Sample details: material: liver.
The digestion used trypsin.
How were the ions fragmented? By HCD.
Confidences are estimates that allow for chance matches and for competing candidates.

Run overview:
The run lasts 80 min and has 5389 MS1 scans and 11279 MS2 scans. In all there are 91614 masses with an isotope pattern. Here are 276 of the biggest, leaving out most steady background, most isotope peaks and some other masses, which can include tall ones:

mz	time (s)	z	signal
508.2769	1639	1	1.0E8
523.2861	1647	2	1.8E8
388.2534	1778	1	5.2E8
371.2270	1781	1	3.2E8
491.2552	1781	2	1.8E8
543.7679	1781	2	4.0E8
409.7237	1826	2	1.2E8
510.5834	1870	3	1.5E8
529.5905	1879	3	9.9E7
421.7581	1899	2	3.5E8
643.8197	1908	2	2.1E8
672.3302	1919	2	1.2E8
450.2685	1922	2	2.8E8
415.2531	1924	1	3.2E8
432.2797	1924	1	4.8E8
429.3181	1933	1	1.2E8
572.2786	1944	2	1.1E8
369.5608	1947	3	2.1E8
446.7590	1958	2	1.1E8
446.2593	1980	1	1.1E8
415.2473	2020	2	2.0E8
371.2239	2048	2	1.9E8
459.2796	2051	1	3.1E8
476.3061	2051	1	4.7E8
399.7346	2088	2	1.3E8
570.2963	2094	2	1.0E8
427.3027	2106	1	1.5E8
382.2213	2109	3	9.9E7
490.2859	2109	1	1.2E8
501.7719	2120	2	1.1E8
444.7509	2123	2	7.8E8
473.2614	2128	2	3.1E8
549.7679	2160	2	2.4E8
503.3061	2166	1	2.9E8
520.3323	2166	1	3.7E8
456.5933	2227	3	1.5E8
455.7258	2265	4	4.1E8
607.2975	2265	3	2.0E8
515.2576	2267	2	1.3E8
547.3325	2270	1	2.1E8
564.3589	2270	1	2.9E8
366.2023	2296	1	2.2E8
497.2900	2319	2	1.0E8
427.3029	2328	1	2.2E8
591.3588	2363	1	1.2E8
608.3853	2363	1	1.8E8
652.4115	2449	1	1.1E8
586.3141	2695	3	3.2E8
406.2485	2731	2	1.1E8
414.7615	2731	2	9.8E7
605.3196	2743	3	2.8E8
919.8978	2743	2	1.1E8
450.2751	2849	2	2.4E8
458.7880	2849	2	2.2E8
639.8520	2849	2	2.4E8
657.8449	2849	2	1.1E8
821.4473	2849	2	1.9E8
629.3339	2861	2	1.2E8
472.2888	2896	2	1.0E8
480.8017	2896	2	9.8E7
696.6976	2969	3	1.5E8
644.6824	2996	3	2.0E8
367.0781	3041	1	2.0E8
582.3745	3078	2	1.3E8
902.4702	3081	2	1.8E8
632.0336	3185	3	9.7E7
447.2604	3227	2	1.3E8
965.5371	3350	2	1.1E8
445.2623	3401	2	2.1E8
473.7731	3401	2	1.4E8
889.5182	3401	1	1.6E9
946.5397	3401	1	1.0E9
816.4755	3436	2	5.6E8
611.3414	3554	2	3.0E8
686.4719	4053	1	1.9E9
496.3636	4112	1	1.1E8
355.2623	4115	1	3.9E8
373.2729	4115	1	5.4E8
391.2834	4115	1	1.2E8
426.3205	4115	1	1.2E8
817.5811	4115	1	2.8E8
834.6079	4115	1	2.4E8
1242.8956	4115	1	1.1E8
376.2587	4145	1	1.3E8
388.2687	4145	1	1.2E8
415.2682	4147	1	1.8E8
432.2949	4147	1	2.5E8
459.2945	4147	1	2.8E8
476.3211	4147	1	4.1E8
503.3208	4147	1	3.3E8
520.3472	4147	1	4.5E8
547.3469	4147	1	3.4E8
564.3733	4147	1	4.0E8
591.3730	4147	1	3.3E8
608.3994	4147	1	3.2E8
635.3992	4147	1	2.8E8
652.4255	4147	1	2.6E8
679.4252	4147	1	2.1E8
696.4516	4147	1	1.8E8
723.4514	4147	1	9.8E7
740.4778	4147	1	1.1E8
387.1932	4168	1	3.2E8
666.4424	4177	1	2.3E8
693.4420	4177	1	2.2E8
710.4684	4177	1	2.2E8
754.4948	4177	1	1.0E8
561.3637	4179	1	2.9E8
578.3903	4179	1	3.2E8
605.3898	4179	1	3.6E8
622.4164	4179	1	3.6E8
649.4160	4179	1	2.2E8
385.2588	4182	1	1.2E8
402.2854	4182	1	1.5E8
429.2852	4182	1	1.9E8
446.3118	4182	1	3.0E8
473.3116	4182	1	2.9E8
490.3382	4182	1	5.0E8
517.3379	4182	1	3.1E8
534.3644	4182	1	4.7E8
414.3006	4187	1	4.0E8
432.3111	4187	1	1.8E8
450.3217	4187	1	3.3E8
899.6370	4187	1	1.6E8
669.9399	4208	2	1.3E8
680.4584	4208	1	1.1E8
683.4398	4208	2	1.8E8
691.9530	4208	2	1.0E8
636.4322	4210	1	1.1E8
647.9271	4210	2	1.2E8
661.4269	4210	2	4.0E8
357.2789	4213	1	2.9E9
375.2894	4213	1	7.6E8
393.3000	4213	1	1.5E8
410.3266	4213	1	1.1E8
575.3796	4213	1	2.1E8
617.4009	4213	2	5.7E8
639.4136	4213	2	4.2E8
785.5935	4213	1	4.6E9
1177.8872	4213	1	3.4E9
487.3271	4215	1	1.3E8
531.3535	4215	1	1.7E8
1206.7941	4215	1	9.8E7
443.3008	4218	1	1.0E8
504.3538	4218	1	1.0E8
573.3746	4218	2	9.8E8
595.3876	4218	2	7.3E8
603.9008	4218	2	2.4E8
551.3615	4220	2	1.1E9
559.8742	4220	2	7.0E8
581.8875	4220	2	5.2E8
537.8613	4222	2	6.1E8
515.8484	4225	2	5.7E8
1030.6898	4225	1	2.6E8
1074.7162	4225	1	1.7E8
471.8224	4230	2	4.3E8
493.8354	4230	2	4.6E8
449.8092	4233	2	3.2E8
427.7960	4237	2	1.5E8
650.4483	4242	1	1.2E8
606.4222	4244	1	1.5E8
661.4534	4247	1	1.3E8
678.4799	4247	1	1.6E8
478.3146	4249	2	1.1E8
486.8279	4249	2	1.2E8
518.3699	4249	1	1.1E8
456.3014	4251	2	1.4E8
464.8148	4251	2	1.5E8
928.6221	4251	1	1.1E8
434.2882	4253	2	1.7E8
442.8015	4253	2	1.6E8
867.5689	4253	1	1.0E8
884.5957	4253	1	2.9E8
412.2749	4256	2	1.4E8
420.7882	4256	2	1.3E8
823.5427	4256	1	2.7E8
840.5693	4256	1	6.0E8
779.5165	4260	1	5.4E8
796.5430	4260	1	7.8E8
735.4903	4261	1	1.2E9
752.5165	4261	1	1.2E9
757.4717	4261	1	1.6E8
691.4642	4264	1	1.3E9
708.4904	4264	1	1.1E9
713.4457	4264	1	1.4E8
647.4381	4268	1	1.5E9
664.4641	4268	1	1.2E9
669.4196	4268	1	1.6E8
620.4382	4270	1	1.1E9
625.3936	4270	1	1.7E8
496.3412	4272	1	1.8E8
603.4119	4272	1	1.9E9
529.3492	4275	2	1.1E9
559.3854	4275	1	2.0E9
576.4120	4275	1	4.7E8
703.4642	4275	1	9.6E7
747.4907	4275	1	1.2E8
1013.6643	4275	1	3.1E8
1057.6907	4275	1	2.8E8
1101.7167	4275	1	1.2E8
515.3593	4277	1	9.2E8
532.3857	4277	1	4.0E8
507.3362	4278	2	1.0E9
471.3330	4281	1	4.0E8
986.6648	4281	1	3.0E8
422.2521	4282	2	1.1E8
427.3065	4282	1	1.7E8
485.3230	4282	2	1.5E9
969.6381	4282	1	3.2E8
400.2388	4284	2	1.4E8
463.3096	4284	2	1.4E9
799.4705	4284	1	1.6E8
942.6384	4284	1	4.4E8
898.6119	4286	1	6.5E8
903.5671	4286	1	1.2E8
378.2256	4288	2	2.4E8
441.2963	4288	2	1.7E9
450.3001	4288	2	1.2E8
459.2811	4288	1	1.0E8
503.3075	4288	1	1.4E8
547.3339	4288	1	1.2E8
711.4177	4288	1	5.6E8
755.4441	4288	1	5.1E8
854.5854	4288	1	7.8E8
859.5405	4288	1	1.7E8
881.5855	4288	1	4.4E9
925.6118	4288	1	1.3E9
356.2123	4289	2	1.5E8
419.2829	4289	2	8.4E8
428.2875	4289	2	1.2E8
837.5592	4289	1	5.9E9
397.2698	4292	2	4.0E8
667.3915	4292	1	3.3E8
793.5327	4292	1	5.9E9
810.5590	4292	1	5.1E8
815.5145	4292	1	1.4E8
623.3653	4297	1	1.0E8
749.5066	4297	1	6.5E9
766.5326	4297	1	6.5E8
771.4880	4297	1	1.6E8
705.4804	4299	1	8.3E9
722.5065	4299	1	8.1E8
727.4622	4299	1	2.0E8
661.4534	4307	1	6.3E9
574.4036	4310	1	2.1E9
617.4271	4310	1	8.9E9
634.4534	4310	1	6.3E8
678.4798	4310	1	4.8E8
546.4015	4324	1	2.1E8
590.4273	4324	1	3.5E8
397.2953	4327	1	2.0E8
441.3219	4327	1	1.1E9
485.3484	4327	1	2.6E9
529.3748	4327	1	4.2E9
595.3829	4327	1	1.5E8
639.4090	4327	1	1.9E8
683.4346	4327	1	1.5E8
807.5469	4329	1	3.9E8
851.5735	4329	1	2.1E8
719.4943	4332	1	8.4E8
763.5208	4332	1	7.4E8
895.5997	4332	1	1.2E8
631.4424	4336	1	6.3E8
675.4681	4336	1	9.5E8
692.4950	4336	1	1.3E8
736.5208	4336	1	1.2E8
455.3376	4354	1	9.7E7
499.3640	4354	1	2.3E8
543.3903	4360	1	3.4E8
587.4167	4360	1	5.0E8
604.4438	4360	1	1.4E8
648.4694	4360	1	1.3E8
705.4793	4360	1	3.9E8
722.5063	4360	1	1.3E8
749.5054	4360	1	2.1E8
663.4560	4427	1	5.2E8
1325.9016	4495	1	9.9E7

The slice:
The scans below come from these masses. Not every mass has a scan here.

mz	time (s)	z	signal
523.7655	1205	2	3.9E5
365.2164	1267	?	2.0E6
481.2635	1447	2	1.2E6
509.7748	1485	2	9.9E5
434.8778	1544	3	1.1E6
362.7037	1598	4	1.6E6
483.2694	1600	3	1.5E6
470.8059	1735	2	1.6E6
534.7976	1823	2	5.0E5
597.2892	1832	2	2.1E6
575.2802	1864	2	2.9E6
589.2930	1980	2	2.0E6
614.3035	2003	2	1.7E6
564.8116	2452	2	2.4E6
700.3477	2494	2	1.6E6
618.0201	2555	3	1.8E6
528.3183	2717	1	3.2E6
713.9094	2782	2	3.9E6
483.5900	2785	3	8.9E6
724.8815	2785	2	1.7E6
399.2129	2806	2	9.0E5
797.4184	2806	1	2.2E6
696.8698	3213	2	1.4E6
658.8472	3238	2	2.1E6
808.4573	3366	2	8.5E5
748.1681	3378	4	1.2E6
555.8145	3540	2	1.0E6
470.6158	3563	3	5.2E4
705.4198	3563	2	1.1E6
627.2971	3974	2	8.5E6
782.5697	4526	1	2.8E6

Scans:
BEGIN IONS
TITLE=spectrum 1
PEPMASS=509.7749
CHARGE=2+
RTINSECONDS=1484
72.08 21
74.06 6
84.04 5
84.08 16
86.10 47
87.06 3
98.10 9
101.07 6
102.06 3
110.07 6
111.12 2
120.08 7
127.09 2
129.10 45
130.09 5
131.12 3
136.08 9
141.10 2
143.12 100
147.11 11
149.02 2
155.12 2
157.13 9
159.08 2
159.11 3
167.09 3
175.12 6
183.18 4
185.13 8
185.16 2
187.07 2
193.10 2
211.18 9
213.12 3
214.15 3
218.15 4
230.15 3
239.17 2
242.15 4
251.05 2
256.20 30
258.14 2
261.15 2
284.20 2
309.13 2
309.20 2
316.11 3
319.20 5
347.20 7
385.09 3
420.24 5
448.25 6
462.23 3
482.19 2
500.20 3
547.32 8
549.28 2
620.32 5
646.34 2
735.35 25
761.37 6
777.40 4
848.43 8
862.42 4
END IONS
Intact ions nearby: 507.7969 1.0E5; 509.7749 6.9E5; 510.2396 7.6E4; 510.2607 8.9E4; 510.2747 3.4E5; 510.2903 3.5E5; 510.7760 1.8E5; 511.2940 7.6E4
Best match: (cam)-LIDAETTAK (probable, 90%)
Labelled peaks:
- 143.12: a(1)+
- 86.10: imm L/I
- 129.10: y(1)-H2O+
- 256.20: a(2)+
- 735.35: y(7)+
- 84.08: imm K-NH3
- 147.11: y(1)+
- 848.43: y(8)+
- 74.06: imm T
- 620.32: y(6)+
- 130.09: y(1)-NH3+
- 84.04: imm E-H2O
- 319.20: y(3)+
- 420.24: y(4)+
- 218.15: y(2)+
- 102.06: imm E
- 316.11: DAE internal
- 187.07: DA internal
- 284.20: b(2)+
- 159.08: DA-CO internal

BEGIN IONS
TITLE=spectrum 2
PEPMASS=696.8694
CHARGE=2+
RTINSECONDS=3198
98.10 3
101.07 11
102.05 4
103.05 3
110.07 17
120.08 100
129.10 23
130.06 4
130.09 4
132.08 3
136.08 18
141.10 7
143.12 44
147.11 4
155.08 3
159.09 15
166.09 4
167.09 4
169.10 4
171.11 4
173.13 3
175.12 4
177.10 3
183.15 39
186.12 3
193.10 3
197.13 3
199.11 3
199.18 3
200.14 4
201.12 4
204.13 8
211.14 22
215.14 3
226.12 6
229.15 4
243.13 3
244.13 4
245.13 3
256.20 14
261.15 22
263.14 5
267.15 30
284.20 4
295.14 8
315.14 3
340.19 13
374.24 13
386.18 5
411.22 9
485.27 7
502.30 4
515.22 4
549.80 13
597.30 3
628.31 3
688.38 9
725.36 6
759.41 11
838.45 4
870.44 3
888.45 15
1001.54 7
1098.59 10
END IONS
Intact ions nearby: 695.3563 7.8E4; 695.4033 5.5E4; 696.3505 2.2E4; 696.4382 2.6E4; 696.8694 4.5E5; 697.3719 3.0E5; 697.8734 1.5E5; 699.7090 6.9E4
Best match: no confident match

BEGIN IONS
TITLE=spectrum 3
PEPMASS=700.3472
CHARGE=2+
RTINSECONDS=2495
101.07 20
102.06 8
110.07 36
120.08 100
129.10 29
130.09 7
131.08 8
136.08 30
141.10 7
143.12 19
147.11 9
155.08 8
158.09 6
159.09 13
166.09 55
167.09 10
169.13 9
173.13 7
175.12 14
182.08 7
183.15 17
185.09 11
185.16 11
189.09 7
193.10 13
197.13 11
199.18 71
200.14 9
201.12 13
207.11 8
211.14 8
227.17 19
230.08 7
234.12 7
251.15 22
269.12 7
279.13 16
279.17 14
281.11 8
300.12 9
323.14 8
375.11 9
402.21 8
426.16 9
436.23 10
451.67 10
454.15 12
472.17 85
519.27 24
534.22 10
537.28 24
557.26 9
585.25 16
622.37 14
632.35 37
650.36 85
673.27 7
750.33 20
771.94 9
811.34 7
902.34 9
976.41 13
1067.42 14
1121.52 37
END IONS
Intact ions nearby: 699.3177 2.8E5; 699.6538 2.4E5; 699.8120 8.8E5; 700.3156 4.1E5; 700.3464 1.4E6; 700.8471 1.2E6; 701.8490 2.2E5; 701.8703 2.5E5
Best match: IHGQTIPSDGDIF (secure, 99%)
Labelled peaks:
- 120.08: imm F
- 472.17: PSDGD internal
- 650.36: b(6)+
- 166.09: y(1)+
- 632.35: b(6)-H2O+
- 1121.52: b(11)+
- 110.07: imm H
- 537.28: b(5)+
- 519.27: b(5)-H2O+
- 251.15: b(2)+
- 750.33: y(7)+
- 101.07: imm Q
- 585.25: PSDGDI internal
- 622.37: a(6)+
- 279.17: y(2)+
- 436.23: b(4)+
- 375.11: SDGD internal
- 300.12: PSD internal
- 323.14: HGQ internal

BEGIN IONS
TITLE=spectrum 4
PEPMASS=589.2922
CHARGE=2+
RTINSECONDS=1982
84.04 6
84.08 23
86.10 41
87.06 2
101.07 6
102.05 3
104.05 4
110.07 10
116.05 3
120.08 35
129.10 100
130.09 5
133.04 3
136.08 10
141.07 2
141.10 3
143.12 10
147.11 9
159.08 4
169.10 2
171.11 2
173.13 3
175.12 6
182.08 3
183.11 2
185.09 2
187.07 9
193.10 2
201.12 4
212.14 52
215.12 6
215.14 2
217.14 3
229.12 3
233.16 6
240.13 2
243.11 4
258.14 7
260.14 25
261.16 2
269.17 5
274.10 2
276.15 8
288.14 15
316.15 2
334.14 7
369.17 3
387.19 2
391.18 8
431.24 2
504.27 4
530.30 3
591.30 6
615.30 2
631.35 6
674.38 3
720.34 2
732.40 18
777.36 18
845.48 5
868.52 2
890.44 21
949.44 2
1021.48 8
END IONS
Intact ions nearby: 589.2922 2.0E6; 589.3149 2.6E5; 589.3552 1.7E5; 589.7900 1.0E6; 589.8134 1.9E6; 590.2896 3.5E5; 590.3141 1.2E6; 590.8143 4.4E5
Best match: (cam)-VMIGESIDEK (probable, 90%)
Labelled peaks:
- 129.10: a(1)+
- 86.10: imm L/I
- 260.14: a(2)+
- 84.08: imm K-NH3
- 890.44: y(8)+
- 777.36: y(7)+
- 288.14: b(2)+
- 143.12: IG-CO internal
- 187.07: GE internal
- 147.11: y(1)+
- 276.15: y(2)+
- 1021.48: y(9)+
- 391.18: y(3)+
- 258.14: y(2)-H2O+
- 591.30: y(5)+
- 84.04: imm E-H2O
- 130.09: y(1)-NH3+
- 201.12: SI internal
- 159.08: GE-CO internal
- 104.05: imm M
- 504.27: y(4)+
- 102.05: imm E
- 173.13: SI-CO internal
- 229.12: ID internal
- 171.11: IG internal
- 274.10: GES internal
- 387.19: IGES internal
- 316.15: SID internal
- 183.11: SI-H2O internal
- 720.34: y(6)+

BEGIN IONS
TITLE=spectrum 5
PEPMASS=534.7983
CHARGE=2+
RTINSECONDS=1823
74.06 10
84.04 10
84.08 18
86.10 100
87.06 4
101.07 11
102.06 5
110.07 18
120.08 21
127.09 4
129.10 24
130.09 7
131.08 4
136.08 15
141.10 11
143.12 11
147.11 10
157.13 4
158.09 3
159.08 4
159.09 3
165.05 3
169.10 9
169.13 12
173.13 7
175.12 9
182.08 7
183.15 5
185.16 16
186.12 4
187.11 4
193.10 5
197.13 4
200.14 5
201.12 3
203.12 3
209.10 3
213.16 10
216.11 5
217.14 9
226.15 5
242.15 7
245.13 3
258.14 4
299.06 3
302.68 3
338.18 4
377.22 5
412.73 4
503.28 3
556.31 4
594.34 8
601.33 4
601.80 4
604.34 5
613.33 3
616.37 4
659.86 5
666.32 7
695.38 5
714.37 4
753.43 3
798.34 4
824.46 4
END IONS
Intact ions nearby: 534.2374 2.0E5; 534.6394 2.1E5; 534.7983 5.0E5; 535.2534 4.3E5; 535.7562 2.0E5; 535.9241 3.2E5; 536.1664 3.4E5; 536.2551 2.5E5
Best match: LMAHLINEK (favoured, 70%); alternatively other (outside chance, 30%)
Labelled peaks:
- 86.10: imm L/I
- 129.10: y(1)-H2O+
- 84.08: imm K-NH3
- 110.07: imm H
- 147.11: y(1)+
- 84.04: imm E-H2O
- 217.14: a(2)+
- 130.09: y(1)-NH3+
- 102.06: imm E
- 377.22: y(6)++
- 412.73: y(7)++
- 87.06: imm N
- 824.46: y(7)+
- 616.37: y(5)+
- 258.14: y(2)-H2O+
- 245.13: b(2)+
- 753.43: y(6)+
- 503.28: y(4)+

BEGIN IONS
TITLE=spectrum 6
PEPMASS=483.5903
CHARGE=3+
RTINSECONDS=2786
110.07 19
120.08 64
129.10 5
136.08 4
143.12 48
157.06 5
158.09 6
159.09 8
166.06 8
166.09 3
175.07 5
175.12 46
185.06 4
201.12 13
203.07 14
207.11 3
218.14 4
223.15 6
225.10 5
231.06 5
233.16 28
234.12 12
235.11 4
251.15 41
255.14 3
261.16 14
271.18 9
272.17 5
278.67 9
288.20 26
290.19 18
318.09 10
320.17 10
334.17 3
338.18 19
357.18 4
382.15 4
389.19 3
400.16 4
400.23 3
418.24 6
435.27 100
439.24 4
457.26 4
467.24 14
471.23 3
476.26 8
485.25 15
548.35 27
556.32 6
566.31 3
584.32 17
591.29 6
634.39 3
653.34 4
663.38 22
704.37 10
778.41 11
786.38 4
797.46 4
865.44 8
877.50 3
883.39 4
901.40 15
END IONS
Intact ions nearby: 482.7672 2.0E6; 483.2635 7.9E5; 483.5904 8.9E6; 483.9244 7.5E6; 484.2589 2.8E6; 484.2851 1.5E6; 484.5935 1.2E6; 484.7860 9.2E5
Best match: LHSFVSDDIFLR (secure, 99%)
Labelled peaks:
- 435.27: y(3)+
- 120.08: imm F
- 175.12: y(1)+
- 251.15: b(2)+
- 233.16: IF-CO internal
- 548.35: y(4)+
- 288.20: y(2)+
- 663.38: y(5)+
- 110.07: imm H
- 338.18: b(3)+
- 584.32: b(5)+
- 901.40: b(8)+
- 485.25: b(4)+
- 467.24: b(4)-H2O+
- 203.07: SD internal
- 261.16: IF internal
- 234.12: b(4)-H2O++
- 778.41: y(6)+
- 320.17: b(3)-H2O+
- 318.09: SDD internal
- 271.18: y(2)-NH3+
- 865.44: y(7)+
- 223.15: a(2)+
- 158.09: y(1)-NH3+
- 556.32: a(5)+
- 418.24: y(3)-NH3+
- 225.10: HS internal
- 231.06: DD internal
- 175.07: SD-CO internal
- 235.11: SF internal
- 457.26: a(4)+
- 883.39: b(8)-H2O+
- 786.38: b(7)+
- 653.34: b(6)-H2O+
- 218.14: y(3)++
- 185.06: SD-H2O internal
- 566.31: b(5)-H2O+
- 207.11: SF-CO internal
- 334.17: SFV internal

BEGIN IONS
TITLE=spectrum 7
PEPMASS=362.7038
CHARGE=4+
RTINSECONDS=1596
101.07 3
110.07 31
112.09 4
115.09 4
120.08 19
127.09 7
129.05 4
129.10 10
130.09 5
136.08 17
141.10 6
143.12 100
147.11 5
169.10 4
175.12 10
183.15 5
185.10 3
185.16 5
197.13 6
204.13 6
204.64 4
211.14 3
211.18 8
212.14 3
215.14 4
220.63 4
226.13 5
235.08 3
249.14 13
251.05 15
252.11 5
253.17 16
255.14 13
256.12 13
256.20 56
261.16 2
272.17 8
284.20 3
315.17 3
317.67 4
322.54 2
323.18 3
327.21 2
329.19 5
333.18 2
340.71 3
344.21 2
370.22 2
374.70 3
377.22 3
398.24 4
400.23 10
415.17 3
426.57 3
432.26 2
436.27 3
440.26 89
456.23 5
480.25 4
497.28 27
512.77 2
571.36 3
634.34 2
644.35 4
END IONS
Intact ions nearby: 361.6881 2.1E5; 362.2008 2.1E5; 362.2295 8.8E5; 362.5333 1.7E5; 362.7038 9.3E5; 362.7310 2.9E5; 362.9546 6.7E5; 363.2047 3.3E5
Best match: (cam)-LRPLYNHPAGPR (probable, 85%); alternatively other (outside chance, 15%)
Labelled peaks:
- 143.12: a(1)+
- 110.07: imm H
- 497.28: y(5)+
- 136.08: imm Y
- 249.14: y(5)++
- 255.14: y(2)-NH3+
- 400.23: y(4)+
- 175.12: y(1)+
- 272.17: y(2)+
- 141.10: PA-CO internal
- 329.19: y(3)+
- 183.15: PL-CO internal
- 456.23: y(8)++
- 252.11: NH internal
- 169.10: PA internal
- 317.67: y(6)++
- 112.09: imm R-NH3
- 374.70: y(7)++
- 426.57: y(11)+++
- 211.14: PL internal
- 415.17: YNH internal
- 634.34: y(6)+
- 327.21: b(2)+
- 512.77: y(9)++

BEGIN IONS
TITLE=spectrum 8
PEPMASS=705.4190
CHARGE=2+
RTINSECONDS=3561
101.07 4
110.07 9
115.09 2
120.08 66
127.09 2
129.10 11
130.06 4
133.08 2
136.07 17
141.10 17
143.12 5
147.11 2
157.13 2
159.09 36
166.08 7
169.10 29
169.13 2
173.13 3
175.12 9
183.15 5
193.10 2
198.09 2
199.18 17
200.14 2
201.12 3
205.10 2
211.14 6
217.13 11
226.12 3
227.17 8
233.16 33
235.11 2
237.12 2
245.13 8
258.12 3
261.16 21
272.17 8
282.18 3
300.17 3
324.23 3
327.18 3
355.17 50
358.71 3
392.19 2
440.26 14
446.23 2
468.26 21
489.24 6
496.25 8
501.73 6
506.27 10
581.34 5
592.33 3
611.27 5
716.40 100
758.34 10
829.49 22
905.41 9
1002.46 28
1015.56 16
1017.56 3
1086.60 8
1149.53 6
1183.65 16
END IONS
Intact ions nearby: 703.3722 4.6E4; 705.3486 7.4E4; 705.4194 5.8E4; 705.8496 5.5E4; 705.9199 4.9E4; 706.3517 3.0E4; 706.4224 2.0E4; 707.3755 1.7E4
Best match: LLPAWLPLPSFR (secure, 99%)
Labelled peaks:
- 716.40: y(6)+
- 120.08: imm F
- 355.17: PAW internal
- 159.09: imm W
- 169.10: PA internal
- 829.49: y(7)+
- 468.26: LPAW internal
- 141.10: PA-CO internal
- 199.18: a(2)+
- 1015.56: y(8)+
- 1183.65: y(10)+
- 506.27: y(4)+
- 175.12: y(1)+
- 227.17: b(2)+
- 1086.60: y(9)+
- 272.17: WL-CO internal
- 211.14: LP internal
- 489.24: y(4)-NH3+
- 183.15: LP-CO internal
- 581.34: b(5)+
- 300.17: WL internal
- 282.18: LPA internal
- 324.23: b(3)+
- 592.33: y(10)++
- 258.12: AW internal
- 358.71: y(6)++
- 235.11: SF internal
- 392.19: y(3)-NH3+

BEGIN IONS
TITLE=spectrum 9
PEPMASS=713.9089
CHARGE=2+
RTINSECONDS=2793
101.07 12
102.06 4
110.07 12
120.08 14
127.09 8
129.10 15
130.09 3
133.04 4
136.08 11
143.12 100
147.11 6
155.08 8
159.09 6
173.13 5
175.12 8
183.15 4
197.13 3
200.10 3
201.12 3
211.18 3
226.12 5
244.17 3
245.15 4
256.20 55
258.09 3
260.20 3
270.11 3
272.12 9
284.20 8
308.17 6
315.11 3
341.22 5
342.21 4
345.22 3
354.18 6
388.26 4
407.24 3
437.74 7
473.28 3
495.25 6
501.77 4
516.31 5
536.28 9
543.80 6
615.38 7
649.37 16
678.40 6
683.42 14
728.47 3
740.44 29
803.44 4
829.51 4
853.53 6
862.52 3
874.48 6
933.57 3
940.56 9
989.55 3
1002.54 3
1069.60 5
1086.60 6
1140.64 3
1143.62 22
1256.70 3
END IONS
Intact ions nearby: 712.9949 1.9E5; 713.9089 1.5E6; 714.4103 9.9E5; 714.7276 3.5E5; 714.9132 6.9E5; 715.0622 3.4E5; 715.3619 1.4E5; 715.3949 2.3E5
Best match: (cam)-ILGPC(cam)TIVQGALK (favoured, 80%); alternatively (cam)-ILGPC(cam)TLVQGALK (outside chance, 10%)
Mass alone cannot separate the I and L versions.
Labelled peaks (top candidate):
- 143.12: a(1)+
- 256.20: a(2)+
- 1143.62: y(11)+
- 129.10: y(1)-H2O+
- 101.07: imm Q
- 155.08: GP internal
- 284.20: b(2)+
- 127.09: GP-CO internal
- 615.38: y(6)+
- 147.11: y(1)+
- 543.80: y(10)++
- 1086.60: y(10)+
- 341.22: b(3)+
- 516.31: y(5)+
- 829.51: y(8)+
- 388.26: y(4)+
- 133.04: imm C(cam)
- 130.09: y(1)-NH3+
- 1256.70: y(12)+
- 315.11: GPC(cam) internal
- 258.09: PC(cam) internal
- 260.20: y(2)+
- 728.47: y(7)+
- 989.55: y(9)+

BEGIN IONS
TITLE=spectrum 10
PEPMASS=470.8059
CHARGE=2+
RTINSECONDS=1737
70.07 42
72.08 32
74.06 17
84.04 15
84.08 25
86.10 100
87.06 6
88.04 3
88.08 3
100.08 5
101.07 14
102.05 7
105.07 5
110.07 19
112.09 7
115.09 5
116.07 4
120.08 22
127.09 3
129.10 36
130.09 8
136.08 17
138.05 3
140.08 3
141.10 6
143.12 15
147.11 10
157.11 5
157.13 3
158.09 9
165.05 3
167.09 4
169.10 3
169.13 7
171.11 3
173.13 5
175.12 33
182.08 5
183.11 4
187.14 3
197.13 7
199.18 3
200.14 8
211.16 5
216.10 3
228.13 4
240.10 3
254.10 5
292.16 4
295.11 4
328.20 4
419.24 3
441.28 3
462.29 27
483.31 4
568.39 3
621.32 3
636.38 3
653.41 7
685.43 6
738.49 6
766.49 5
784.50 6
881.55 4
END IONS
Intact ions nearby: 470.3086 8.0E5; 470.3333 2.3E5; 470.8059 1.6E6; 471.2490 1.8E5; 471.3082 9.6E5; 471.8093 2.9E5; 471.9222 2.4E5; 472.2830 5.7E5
Best match: RVVQIGIR (secure, 99%)
Labelled peaks:
- 86.10: imm L/I
- 175.12: y(1)+
- 72.08: imm V
- 462.29: precursor-NH3++
- 84.04: imm Q-NH3
- 101.07: imm Q
- 158.09: y(1)-NH3+
- 112.09: imm R-NH3
- 653.41: b(6)+
- 738.49: a(7)+
- 784.50: y(7)+
- 685.43: y(6)+
- 157.11: y(1)-H2O+
- 766.49: b(7)+
- 328.20: y(3)-NH3+
- 441.28: y(4)-NH3+
- 636.38: b(6)-NH3+

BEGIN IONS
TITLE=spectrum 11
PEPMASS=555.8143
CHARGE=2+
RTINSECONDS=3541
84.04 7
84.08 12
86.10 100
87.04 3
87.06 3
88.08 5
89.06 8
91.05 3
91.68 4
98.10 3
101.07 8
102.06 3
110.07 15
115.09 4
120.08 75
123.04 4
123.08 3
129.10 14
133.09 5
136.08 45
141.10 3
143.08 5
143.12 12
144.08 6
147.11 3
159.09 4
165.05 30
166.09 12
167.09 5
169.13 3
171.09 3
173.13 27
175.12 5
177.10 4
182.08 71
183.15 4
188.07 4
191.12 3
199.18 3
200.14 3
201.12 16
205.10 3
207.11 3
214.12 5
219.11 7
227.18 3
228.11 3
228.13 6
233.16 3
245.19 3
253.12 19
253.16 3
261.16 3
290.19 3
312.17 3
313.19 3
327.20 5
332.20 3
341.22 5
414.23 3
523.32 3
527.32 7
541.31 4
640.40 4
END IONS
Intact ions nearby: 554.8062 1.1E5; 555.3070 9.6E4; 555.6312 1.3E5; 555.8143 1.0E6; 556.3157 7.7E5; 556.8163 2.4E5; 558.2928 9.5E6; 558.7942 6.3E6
Best match: TVVNLLFAAY (secure, 99%)
Labelled peaks:
- 86.10: imm L/I
- 120.08: imm F
- 182.08: y(1)+
- 136.08: imm Y
- 173.13: a(2)+
- 253.12: y(2)+
- 201.12: b(2)+
- 527.32: b(5)+
- 219.11: FA internal
- 228.13: NL internal
- 214.12: VN internal
- 327.20: VNL internal
- 143.08: AA internal
- 341.22: NLL internal
- 115.09: AA-CO internal
- 640.40: b(6)+
- 414.23: b(4)+
- 87.06: imm N
- 200.14: NL-CO internal
- 233.16: LF-CO internal
- 191.12: FA-CO internal
- 261.16: LF internal
- 332.20: LFA internal
- 199.18: LL-CO internal
- 313.19: VVN internal
- 227.18: LL internal

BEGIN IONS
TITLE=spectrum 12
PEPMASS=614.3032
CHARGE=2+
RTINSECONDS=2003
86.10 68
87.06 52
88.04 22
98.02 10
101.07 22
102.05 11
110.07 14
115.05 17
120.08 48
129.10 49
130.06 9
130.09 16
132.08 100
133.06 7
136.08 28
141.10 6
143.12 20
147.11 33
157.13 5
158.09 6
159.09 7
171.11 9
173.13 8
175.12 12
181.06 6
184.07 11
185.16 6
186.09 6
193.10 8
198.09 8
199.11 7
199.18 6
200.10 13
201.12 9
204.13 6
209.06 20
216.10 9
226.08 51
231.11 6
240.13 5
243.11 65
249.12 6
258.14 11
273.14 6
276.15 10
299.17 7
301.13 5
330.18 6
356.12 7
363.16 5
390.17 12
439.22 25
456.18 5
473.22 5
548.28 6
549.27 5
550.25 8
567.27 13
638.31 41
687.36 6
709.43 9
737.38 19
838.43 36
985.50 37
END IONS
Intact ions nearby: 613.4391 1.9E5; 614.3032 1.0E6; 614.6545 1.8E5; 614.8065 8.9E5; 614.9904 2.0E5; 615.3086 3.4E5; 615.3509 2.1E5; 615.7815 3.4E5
Best match: NQFTVAQYEK (secure, 99%)
Labelled peaks:
- 243.11: b(2)+
- 87.06: a(1)+
- 226.08: b(2)-NH3+
- 129.10: y(1)-H2O+
- 120.08: imm F
- 638.31: y(5)+
- 985.50: y(8)+
- 838.43: y(7)+
- 147.11: y(1)+
- 136.08: imm Y
- 439.22: y(3)+
- 101.07: imm Q
- 143.12: VA-CO internal
- 737.38: y(6)+
- 130.09: y(1)-NH3+
- 200.10: AQ internal
- 567.27: y(4)+
- 390.17: b(3)+
- 102.05: imm E
- 258.14: y(2)-H2O+
- 276.15: y(2)+
- 201.12: TV internal
- 171.11: VA internal
- 550.25: y(4)-NH3+
- 173.13: TV-CO internal
- 299.17: VAQ internal
- 231.11: FT-H2O internal
- 548.28: y(9)-H2O++
- 249.12: FT internal
- 363.16: AQY internal
- 549.27: y(4)-H2O+
- 473.22: b(4)-H2O+

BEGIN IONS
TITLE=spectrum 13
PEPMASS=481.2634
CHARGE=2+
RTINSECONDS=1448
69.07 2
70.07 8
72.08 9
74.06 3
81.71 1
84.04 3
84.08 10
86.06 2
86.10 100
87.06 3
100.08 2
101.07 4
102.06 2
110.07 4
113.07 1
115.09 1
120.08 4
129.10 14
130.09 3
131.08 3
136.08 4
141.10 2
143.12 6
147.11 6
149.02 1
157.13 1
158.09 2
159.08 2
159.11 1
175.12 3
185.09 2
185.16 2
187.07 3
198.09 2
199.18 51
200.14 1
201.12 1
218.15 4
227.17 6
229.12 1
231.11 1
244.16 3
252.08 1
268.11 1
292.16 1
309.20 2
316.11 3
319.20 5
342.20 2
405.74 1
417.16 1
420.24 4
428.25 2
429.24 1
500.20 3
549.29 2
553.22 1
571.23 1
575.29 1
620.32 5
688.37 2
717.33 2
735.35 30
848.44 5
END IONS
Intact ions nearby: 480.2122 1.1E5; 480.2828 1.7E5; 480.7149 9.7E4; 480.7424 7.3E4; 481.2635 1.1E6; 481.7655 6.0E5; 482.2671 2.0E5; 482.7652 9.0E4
Compared with scan 1, the neutral mass is about 57.02 Da lighter. The peaks in common include scan 1's y(1)+, y(2)+, y(3)+, y(4)+, y(6)+, y(7)+ and y(8)+. Moved by the same mass: that scan's b(2)+ to 227.17.
Best match: LIDAETTAK (secure, 99%)
Labelled peaks:
- 86.10: imm L/I
- 199.18: a(2)+
- 735.35: y(7)+
- 129.10: y(1)-H2O+
- 84.08: imm K-NH3
- 227.17: b(2)+
- 147.11: y(1)+
- 620.32: y(6)+
- 848.44: y(8)+
- 319.20: y(3)+
- 420.24: y(4)+
- 218.15: y(2)+
- 84.04: imm E-H2O
- 130.09: y(1)-NH3+
- 316.11: DAE internal
- 74.06: imm T
- 187.07: DA internal
- 549.29: y(5)+
- 102.06: imm E
- 159.08: DA-CO internal
- 717.33: y(7)-H2O+
- 342.20: b(3)+
- 201.12: y(2)-NH3+
- 417.16: DAET internal
- 229.12: ID internal
- 200.14: y(2)-H2O+

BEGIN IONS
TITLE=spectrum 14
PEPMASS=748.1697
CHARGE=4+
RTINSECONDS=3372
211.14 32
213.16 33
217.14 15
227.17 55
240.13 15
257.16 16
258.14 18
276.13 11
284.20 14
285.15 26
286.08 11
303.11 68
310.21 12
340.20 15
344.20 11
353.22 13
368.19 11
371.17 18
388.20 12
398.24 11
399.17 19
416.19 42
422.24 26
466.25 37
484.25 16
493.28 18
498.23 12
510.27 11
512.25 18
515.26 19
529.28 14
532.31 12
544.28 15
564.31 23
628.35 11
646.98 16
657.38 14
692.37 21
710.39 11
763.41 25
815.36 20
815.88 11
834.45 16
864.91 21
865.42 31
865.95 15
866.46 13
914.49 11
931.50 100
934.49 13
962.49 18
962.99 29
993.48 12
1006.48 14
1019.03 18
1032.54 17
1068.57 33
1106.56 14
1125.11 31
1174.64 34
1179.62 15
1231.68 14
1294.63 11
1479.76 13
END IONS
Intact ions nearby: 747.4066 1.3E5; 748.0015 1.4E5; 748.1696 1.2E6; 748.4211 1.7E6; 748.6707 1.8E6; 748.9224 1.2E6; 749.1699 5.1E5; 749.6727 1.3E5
Best match: LLGNMIVIVLGHHLGKDFTPAAQAAFQK (secure, 99%)
Labelled peaks:
- 931.50: y(9)+
- 303.11: GNM internal
- 227.17: b(2)+
- 416.19: LGNM internal
- 466.25: y(9)++
- 1174.64: y(22)++
- 1068.57: y(20)++
- 213.16: IV internal
- 1125.11: y(21)++
- 962.99: y(18)++ isotope
- 285.15: LGN internal
- 422.24: y(3)+
- 763.41: y(7)+
- 564.31: y(5)+
- 692.37: y(6)+
- 962.49: y(18)++
- 493.28: y(4)+
- 512.25: b(5)-NH3+
- 258.14: y(2)-NH3+
- 1019.03: y(19)++
- 1032.54: y(10)+
- 834.45: y(8)+
- 257.16: y(2)-H2O+
- 240.13: PAA internal
- 1179.62: y(11)+
- 529.28: b(5)+
- 284.20: b(3)+
- 1479.76: y(14)+
- 276.13: FQ internal
- 344.20: MIV internal
- 1294.63: y(12)+
- 398.24: b(4)+
- 368.19: PAAQ internal
- 510.27: PAAQAA internal

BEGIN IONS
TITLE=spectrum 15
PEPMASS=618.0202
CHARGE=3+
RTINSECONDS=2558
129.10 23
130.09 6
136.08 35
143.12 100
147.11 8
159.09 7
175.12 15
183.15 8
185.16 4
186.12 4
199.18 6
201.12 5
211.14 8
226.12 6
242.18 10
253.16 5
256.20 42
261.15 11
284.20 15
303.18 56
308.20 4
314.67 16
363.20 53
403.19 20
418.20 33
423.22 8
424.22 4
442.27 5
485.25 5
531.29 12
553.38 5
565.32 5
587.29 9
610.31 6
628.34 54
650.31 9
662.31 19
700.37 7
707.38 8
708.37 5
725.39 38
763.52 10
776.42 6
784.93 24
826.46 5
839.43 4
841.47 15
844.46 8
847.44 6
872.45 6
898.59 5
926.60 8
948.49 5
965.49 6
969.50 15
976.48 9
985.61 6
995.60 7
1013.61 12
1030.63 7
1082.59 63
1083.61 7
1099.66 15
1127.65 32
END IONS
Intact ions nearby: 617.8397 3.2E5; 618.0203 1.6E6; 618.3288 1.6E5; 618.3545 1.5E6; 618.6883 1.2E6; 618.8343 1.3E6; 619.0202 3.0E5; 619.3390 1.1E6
Best match: unassigned

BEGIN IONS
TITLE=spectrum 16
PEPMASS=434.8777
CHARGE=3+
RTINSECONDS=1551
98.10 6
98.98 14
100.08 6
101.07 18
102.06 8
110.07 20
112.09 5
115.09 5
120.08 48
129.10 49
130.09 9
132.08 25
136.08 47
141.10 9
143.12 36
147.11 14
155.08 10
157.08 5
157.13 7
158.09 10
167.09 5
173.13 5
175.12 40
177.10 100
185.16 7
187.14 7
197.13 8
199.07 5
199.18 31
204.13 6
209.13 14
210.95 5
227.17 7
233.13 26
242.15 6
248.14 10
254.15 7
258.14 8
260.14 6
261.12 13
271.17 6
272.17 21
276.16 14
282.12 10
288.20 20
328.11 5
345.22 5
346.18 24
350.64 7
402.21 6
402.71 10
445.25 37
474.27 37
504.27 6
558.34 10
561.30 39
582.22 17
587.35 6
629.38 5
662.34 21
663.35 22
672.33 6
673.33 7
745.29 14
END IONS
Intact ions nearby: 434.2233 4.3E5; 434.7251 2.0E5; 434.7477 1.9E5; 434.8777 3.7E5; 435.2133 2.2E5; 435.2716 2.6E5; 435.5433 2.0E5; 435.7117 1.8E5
Best match: (cam)-SHGQDYLVGNR (uncertain, 50%); alternatively SH(cam)GQDYLVGNR (outside chance, 20%); alternatively other (outside chance, 30%)
These differ only in where the modification sits.
Labelled peaks (top candidate):
- 136.08: imm Y
- 175.12: y(1)+
- 445.25: y(4)+
- 346.18: y(3)+
- 110.07: imm H
- 101.07: imm Q
- 582.22: b(5)+
- 745.29: b(6)+
- 558.34: y(5)+
- 282.12: b(2)+
- 158.09: y(1)-NH3+
- 112.09: imm R-NH3

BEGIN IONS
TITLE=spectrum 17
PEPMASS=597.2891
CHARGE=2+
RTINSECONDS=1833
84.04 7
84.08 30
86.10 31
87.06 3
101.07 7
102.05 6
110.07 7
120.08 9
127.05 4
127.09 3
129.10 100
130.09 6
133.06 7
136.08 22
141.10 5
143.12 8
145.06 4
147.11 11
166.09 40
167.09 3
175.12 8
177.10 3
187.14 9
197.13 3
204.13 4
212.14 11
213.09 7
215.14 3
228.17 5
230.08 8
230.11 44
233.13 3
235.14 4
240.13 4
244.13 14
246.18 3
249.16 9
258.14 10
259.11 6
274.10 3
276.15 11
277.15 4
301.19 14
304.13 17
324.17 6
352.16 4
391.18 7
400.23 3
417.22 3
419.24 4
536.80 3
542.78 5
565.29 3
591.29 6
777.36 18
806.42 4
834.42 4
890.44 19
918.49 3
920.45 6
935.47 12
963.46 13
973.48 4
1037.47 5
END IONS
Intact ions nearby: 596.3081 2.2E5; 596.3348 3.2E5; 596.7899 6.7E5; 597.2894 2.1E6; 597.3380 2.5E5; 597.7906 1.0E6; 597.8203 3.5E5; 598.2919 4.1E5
Compared with scan 4, the neutral mass is about 15.99 Da heavier. Recurring here: that scan's y(1)+, y(2)+, y(3)+, y(5)+, y(7)+ and y(8)+. Shifted by that mass: scan 4's b(2)+ to 304.13, y(9)+ to 1037.47.
Best match: (cam)-VM(ox)IGESIDEK (probable, 90%)
Labelled peaks:
- 129.10: a(1)+
- 86.10: imm L/I
- 84.08: imm K-NH3
- 890.44: y(8)+
- 777.36: y(7)+
- 304.13: b(2)+
- 147.11: y(1)+
- 276.15: y(2)+
- 258.14: y(2)-H2O+
- 391.18: y(3)+
- 84.04: imm E-H2O
- 130.09: y(1)-NH3+
- 102.05: imm E
- 591.29: y(5)+
- 1037.47: y(9)+
- 973.48: y(9)-CH4SO+
- 240.13: b(2)-CH4SO+
- 274.10: GES internal
- 565.29: precursor-CH4SO++
- 417.22: b(3)+

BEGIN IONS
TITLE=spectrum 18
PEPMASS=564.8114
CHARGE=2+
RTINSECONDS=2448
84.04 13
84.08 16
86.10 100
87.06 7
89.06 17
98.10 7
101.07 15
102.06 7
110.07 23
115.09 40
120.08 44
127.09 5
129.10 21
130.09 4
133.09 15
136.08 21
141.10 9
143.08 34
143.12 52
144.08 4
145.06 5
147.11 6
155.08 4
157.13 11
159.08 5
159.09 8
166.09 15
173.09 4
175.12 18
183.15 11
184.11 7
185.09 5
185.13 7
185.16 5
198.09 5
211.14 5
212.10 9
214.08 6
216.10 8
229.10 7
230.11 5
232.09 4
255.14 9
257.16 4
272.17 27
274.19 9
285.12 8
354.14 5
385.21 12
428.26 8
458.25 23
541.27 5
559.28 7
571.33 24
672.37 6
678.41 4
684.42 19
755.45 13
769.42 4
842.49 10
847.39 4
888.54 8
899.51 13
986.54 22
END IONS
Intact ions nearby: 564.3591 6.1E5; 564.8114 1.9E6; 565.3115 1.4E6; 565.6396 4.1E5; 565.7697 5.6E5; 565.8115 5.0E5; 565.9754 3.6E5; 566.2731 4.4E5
Best match: AASGSALLWPR (secure, 99%)
Labelled peaks:
- 86.10: imm L/I
- 115.09: a(2)+
- 143.08: b(2)+
- 272.17: y(2)+
- 571.33: y(4)+
- 458.25: y(3)+
- 986.54: y(9)+
- 684.42: y(5)+
- 175.12: y(1)+
- 899.51: y(8)+
- 755.45: y(6)+
- 157.13: AL-CO internal
- 842.49: y(7)+
- 255.14: y(2)-NH3+
- 212.10: b(3)-H2O+
- 159.09: imm W
- 216.10: ASG internal
- 185.13: AL internal
- 214.08: SGS-H2O internal
- 159.08: AS internal
- 145.06: SG internal
- 230.11: b(3)+
- 198.09: ASG-H2O internal
- 232.09: SGS internal

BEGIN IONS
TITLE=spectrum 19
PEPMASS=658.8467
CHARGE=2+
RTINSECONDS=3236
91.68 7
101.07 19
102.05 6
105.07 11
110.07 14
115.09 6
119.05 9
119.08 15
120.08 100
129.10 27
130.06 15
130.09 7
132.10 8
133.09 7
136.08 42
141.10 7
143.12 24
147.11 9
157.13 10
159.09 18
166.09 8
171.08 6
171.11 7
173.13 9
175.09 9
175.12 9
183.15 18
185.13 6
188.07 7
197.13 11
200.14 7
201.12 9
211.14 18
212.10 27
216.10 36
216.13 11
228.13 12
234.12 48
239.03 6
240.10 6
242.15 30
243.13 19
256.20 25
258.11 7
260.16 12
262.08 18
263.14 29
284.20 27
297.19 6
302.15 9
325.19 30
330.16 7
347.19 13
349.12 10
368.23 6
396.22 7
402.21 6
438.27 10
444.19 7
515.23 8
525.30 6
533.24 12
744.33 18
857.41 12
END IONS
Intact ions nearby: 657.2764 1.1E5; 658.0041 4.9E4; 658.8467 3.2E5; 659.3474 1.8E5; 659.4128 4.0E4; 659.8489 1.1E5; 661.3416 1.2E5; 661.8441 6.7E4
Best match: TC(cam)SLAPNILSQL (secure, 99%)
Labelled peaks:
- 242.15: y(2)-H2O+
- 101.07: imm Q
- 243.13: y(2)-NH3+
- 262.08: b(2)+
- 744.33: b(7)+
- 347.19: y(3)+
- 533.24: b(5)+
- 857.41: b(8)+
- 260.16: y(2)+
- 349.12: b(3)+
- 132.10: y(1)+
- 515.23: b(5)-H2O+
- 330.16: y(3)-NH3+
- 444.19: b(4)-H2O+

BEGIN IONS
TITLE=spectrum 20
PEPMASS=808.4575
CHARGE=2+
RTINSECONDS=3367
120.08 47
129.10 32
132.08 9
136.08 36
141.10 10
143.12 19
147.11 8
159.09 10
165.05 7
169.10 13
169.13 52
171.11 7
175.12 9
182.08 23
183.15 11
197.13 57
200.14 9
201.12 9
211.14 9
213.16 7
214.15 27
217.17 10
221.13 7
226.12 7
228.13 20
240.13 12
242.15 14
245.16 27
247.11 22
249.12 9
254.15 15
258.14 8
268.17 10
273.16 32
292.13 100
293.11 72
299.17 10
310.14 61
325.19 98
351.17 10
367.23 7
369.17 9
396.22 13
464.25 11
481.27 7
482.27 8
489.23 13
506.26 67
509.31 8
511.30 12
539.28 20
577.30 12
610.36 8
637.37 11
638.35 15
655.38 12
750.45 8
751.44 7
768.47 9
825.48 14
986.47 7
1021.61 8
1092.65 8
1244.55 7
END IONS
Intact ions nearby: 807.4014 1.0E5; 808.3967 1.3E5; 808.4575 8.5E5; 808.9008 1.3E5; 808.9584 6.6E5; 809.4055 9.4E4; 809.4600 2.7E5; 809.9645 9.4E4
Best match: QLGSLGVLGITAPVQY (secure, 99%)
Labelled peaks:
- 292.13: y(2)-H2O+
- 325.19: PVQ internal
- 293.11: y(2)-NH3+
- 506.26: y(4)+
- 310.14: y(2)+
- 136.08: imm Y
- 214.15: a(2)+
- 182.08: y(1)+
- 539.28: b(6)-NH3+
- 638.35: b(7)-NH3+
- 242.15: b(2)+
- 825.48: b(9)+
- 489.23: y(4)-NH3+
- 396.22: APVQ internal
- 240.13: LGS-H2O internal
- 577.30: y(5)+
- 655.38: b(7)+
- 637.37: b(7)-H2O+
- 268.17: APV internal
- 299.17: b(3)+
- 369.17: b(4)-NH3+
- 768.47: b(8)+
- 1092.65: b(12)-H2O+
- 750.45: b(8)-H2O+
- 258.14: LGS internal
- 1021.61: b(11)-H2O+
- 481.27: b(5)-H2O+
- 751.44: b(8)-NH3+

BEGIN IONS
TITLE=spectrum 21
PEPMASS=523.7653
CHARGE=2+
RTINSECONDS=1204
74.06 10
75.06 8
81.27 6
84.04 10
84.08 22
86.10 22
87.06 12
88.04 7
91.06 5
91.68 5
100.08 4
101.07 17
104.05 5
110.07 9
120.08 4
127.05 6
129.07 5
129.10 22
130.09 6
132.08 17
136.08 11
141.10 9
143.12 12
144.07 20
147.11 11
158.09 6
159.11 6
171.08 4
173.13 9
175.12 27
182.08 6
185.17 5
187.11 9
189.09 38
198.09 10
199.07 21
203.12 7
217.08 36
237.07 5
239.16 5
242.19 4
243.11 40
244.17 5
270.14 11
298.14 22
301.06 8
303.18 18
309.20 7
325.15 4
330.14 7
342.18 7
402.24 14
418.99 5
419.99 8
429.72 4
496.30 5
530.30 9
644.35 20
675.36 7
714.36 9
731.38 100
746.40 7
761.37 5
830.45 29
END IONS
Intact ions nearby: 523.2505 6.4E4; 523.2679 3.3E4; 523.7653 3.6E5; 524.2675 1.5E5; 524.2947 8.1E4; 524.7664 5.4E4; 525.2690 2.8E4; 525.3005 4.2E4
Best match: DTVSNQVQR (secure, 99%)
Labelled peaks:
- 731.38: y(6)+
- 243.11: NQ internal
- 189.09: a(2)+
- 217.08: b(2)+
- 830.45: y(7)+
- 175.12: y(1)+
- 298.14: b(3)-H2O+
- 199.07: b(2)-H2O+
- 644.35: y(5)+
- 303.18: y(2)+
- 101.07: imm Q
- 402.24: y(3)+
- 87.06: imm N
- 74.06: imm T
- 84.04: imm Q-NH3
- 530.30: y(4)+
- 187.11: VS internal
- 330.14: SNQ internal
- 88.04: a(1)+
- 342.18: NQV internal
- 158.09: y(1)-NH3+
- 159.11: VS-CO internal

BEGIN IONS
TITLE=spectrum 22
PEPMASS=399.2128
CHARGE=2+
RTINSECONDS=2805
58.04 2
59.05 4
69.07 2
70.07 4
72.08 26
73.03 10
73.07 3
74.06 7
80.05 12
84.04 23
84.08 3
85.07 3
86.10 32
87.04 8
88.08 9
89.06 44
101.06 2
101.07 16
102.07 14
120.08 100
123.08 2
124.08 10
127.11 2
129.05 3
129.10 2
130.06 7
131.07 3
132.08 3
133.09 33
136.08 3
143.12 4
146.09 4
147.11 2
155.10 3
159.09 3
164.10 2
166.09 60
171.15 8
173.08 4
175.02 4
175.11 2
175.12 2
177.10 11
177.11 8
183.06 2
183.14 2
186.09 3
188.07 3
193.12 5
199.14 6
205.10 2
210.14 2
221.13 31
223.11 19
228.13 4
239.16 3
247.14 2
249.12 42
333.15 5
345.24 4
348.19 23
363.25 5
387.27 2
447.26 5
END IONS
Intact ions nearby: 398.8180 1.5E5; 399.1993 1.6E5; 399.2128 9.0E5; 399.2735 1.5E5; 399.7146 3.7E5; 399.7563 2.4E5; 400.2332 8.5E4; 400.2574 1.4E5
Best match: TFVVQGF (probable, 95%)
Labelled peaks:
- 120.08: imm F
- 166.09: y(1)+
- 249.12: b(2)+
- 221.13: a(2)+
- 72.08: imm V
- 84.04: imm Q-NH3
- 348.19: b(3)+
- 223.11: y(2)+
- 101.07: imm Q
- 171.15: VV-CO internal
- 74.06: a(1)+
- 199.14: VV internal
- 447.26: b(4)+
- 333.15: y(3)-H2O+
- 228.13: VQ internal
- 186.09: QG internal
- 247.14: FV internal
- 205.10: y(2)-H2O+

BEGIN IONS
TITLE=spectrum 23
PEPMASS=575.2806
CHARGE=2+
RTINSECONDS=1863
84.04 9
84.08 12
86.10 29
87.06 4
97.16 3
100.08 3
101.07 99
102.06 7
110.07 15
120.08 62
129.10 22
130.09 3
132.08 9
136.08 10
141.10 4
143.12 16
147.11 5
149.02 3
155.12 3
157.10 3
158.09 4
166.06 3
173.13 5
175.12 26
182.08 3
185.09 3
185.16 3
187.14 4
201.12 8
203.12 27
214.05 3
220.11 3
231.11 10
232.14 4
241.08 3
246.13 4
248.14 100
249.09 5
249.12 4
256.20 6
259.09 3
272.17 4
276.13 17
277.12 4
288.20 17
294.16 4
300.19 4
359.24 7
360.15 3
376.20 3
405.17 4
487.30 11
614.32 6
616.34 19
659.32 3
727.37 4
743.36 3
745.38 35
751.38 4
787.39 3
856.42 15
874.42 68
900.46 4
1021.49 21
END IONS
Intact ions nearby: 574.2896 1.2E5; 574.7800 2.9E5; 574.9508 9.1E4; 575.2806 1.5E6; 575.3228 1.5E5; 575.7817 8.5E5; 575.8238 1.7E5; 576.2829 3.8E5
Best match: (cam)-AFEEEQALR (favoured, 80%); alternatively other (outside chance, 20%)
Labelled peaks:
- 248.14: a(2)+
- 101.07: a(1)+
- 874.42: y(7)+
- 120.08: imm F
- 745.38: y(6)+
- 86.10: imm L/I
- 175.12: y(1)+
- 1021.49: y(8)+
- 616.34: y(5)+
- 288.20: y(2)+
- 276.13: b(2)+
- 487.30: y(4)+
- 84.04: imm E-H2O
- 102.06: imm E
- 359.24: y(3)+
- 727.37: y(6)-H2O+
- 277.12: FE internal
- 249.12: FE-CO internal
- 405.17: b(3)+
- 158.09: y(1)-NH3+
- 241.08: EE-H2O internal
- 259.09: EE internal

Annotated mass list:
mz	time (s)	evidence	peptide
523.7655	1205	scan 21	DTVSNQVQR
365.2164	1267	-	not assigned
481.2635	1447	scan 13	LIDAETTAK
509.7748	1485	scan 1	(cam)-LIDAETTAK
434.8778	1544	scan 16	(cam)-SHGQDYLVGNR (only a guess)
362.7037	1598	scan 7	(cam)-LRPLYNHPAGPR
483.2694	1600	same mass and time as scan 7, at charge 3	(cam)-LRPLYNHPAGPR
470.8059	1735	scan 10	RVVQIGIR
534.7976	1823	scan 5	LMAHLINEK (uncertain)
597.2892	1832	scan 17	(cam)-VM(ox)IGESIDEK
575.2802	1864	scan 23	(cam)-AFEEEQALR (uncertain)
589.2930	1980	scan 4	(cam)-VMIGESIDEK
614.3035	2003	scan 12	NQFTVAQYEK
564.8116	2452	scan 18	AASGSALLWPR
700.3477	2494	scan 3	IHGQTIPSDGDIF
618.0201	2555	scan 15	not assigned
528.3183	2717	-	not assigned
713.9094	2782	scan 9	(cam)-ILGPC(cam)TIVQGALK (I or L uncertain)
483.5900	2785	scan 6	LHSFVSDDIFLR
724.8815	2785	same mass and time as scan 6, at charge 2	LHSFVSDDIFLR
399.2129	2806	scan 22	TFVVQGF
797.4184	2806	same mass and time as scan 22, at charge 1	TFVVQGF
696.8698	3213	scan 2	not assigned
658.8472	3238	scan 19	TC(cam)SLAPNILSQL
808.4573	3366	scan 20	QLGSLGVLGITAPVQY
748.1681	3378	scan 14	LLGNMIVIVLGHHLGKDFTPAAQAAFQK
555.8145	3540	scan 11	TVVNLLFAAY
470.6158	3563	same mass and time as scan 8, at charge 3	LLPAWLPLPSFR
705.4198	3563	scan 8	LLPAWLPLPSFR
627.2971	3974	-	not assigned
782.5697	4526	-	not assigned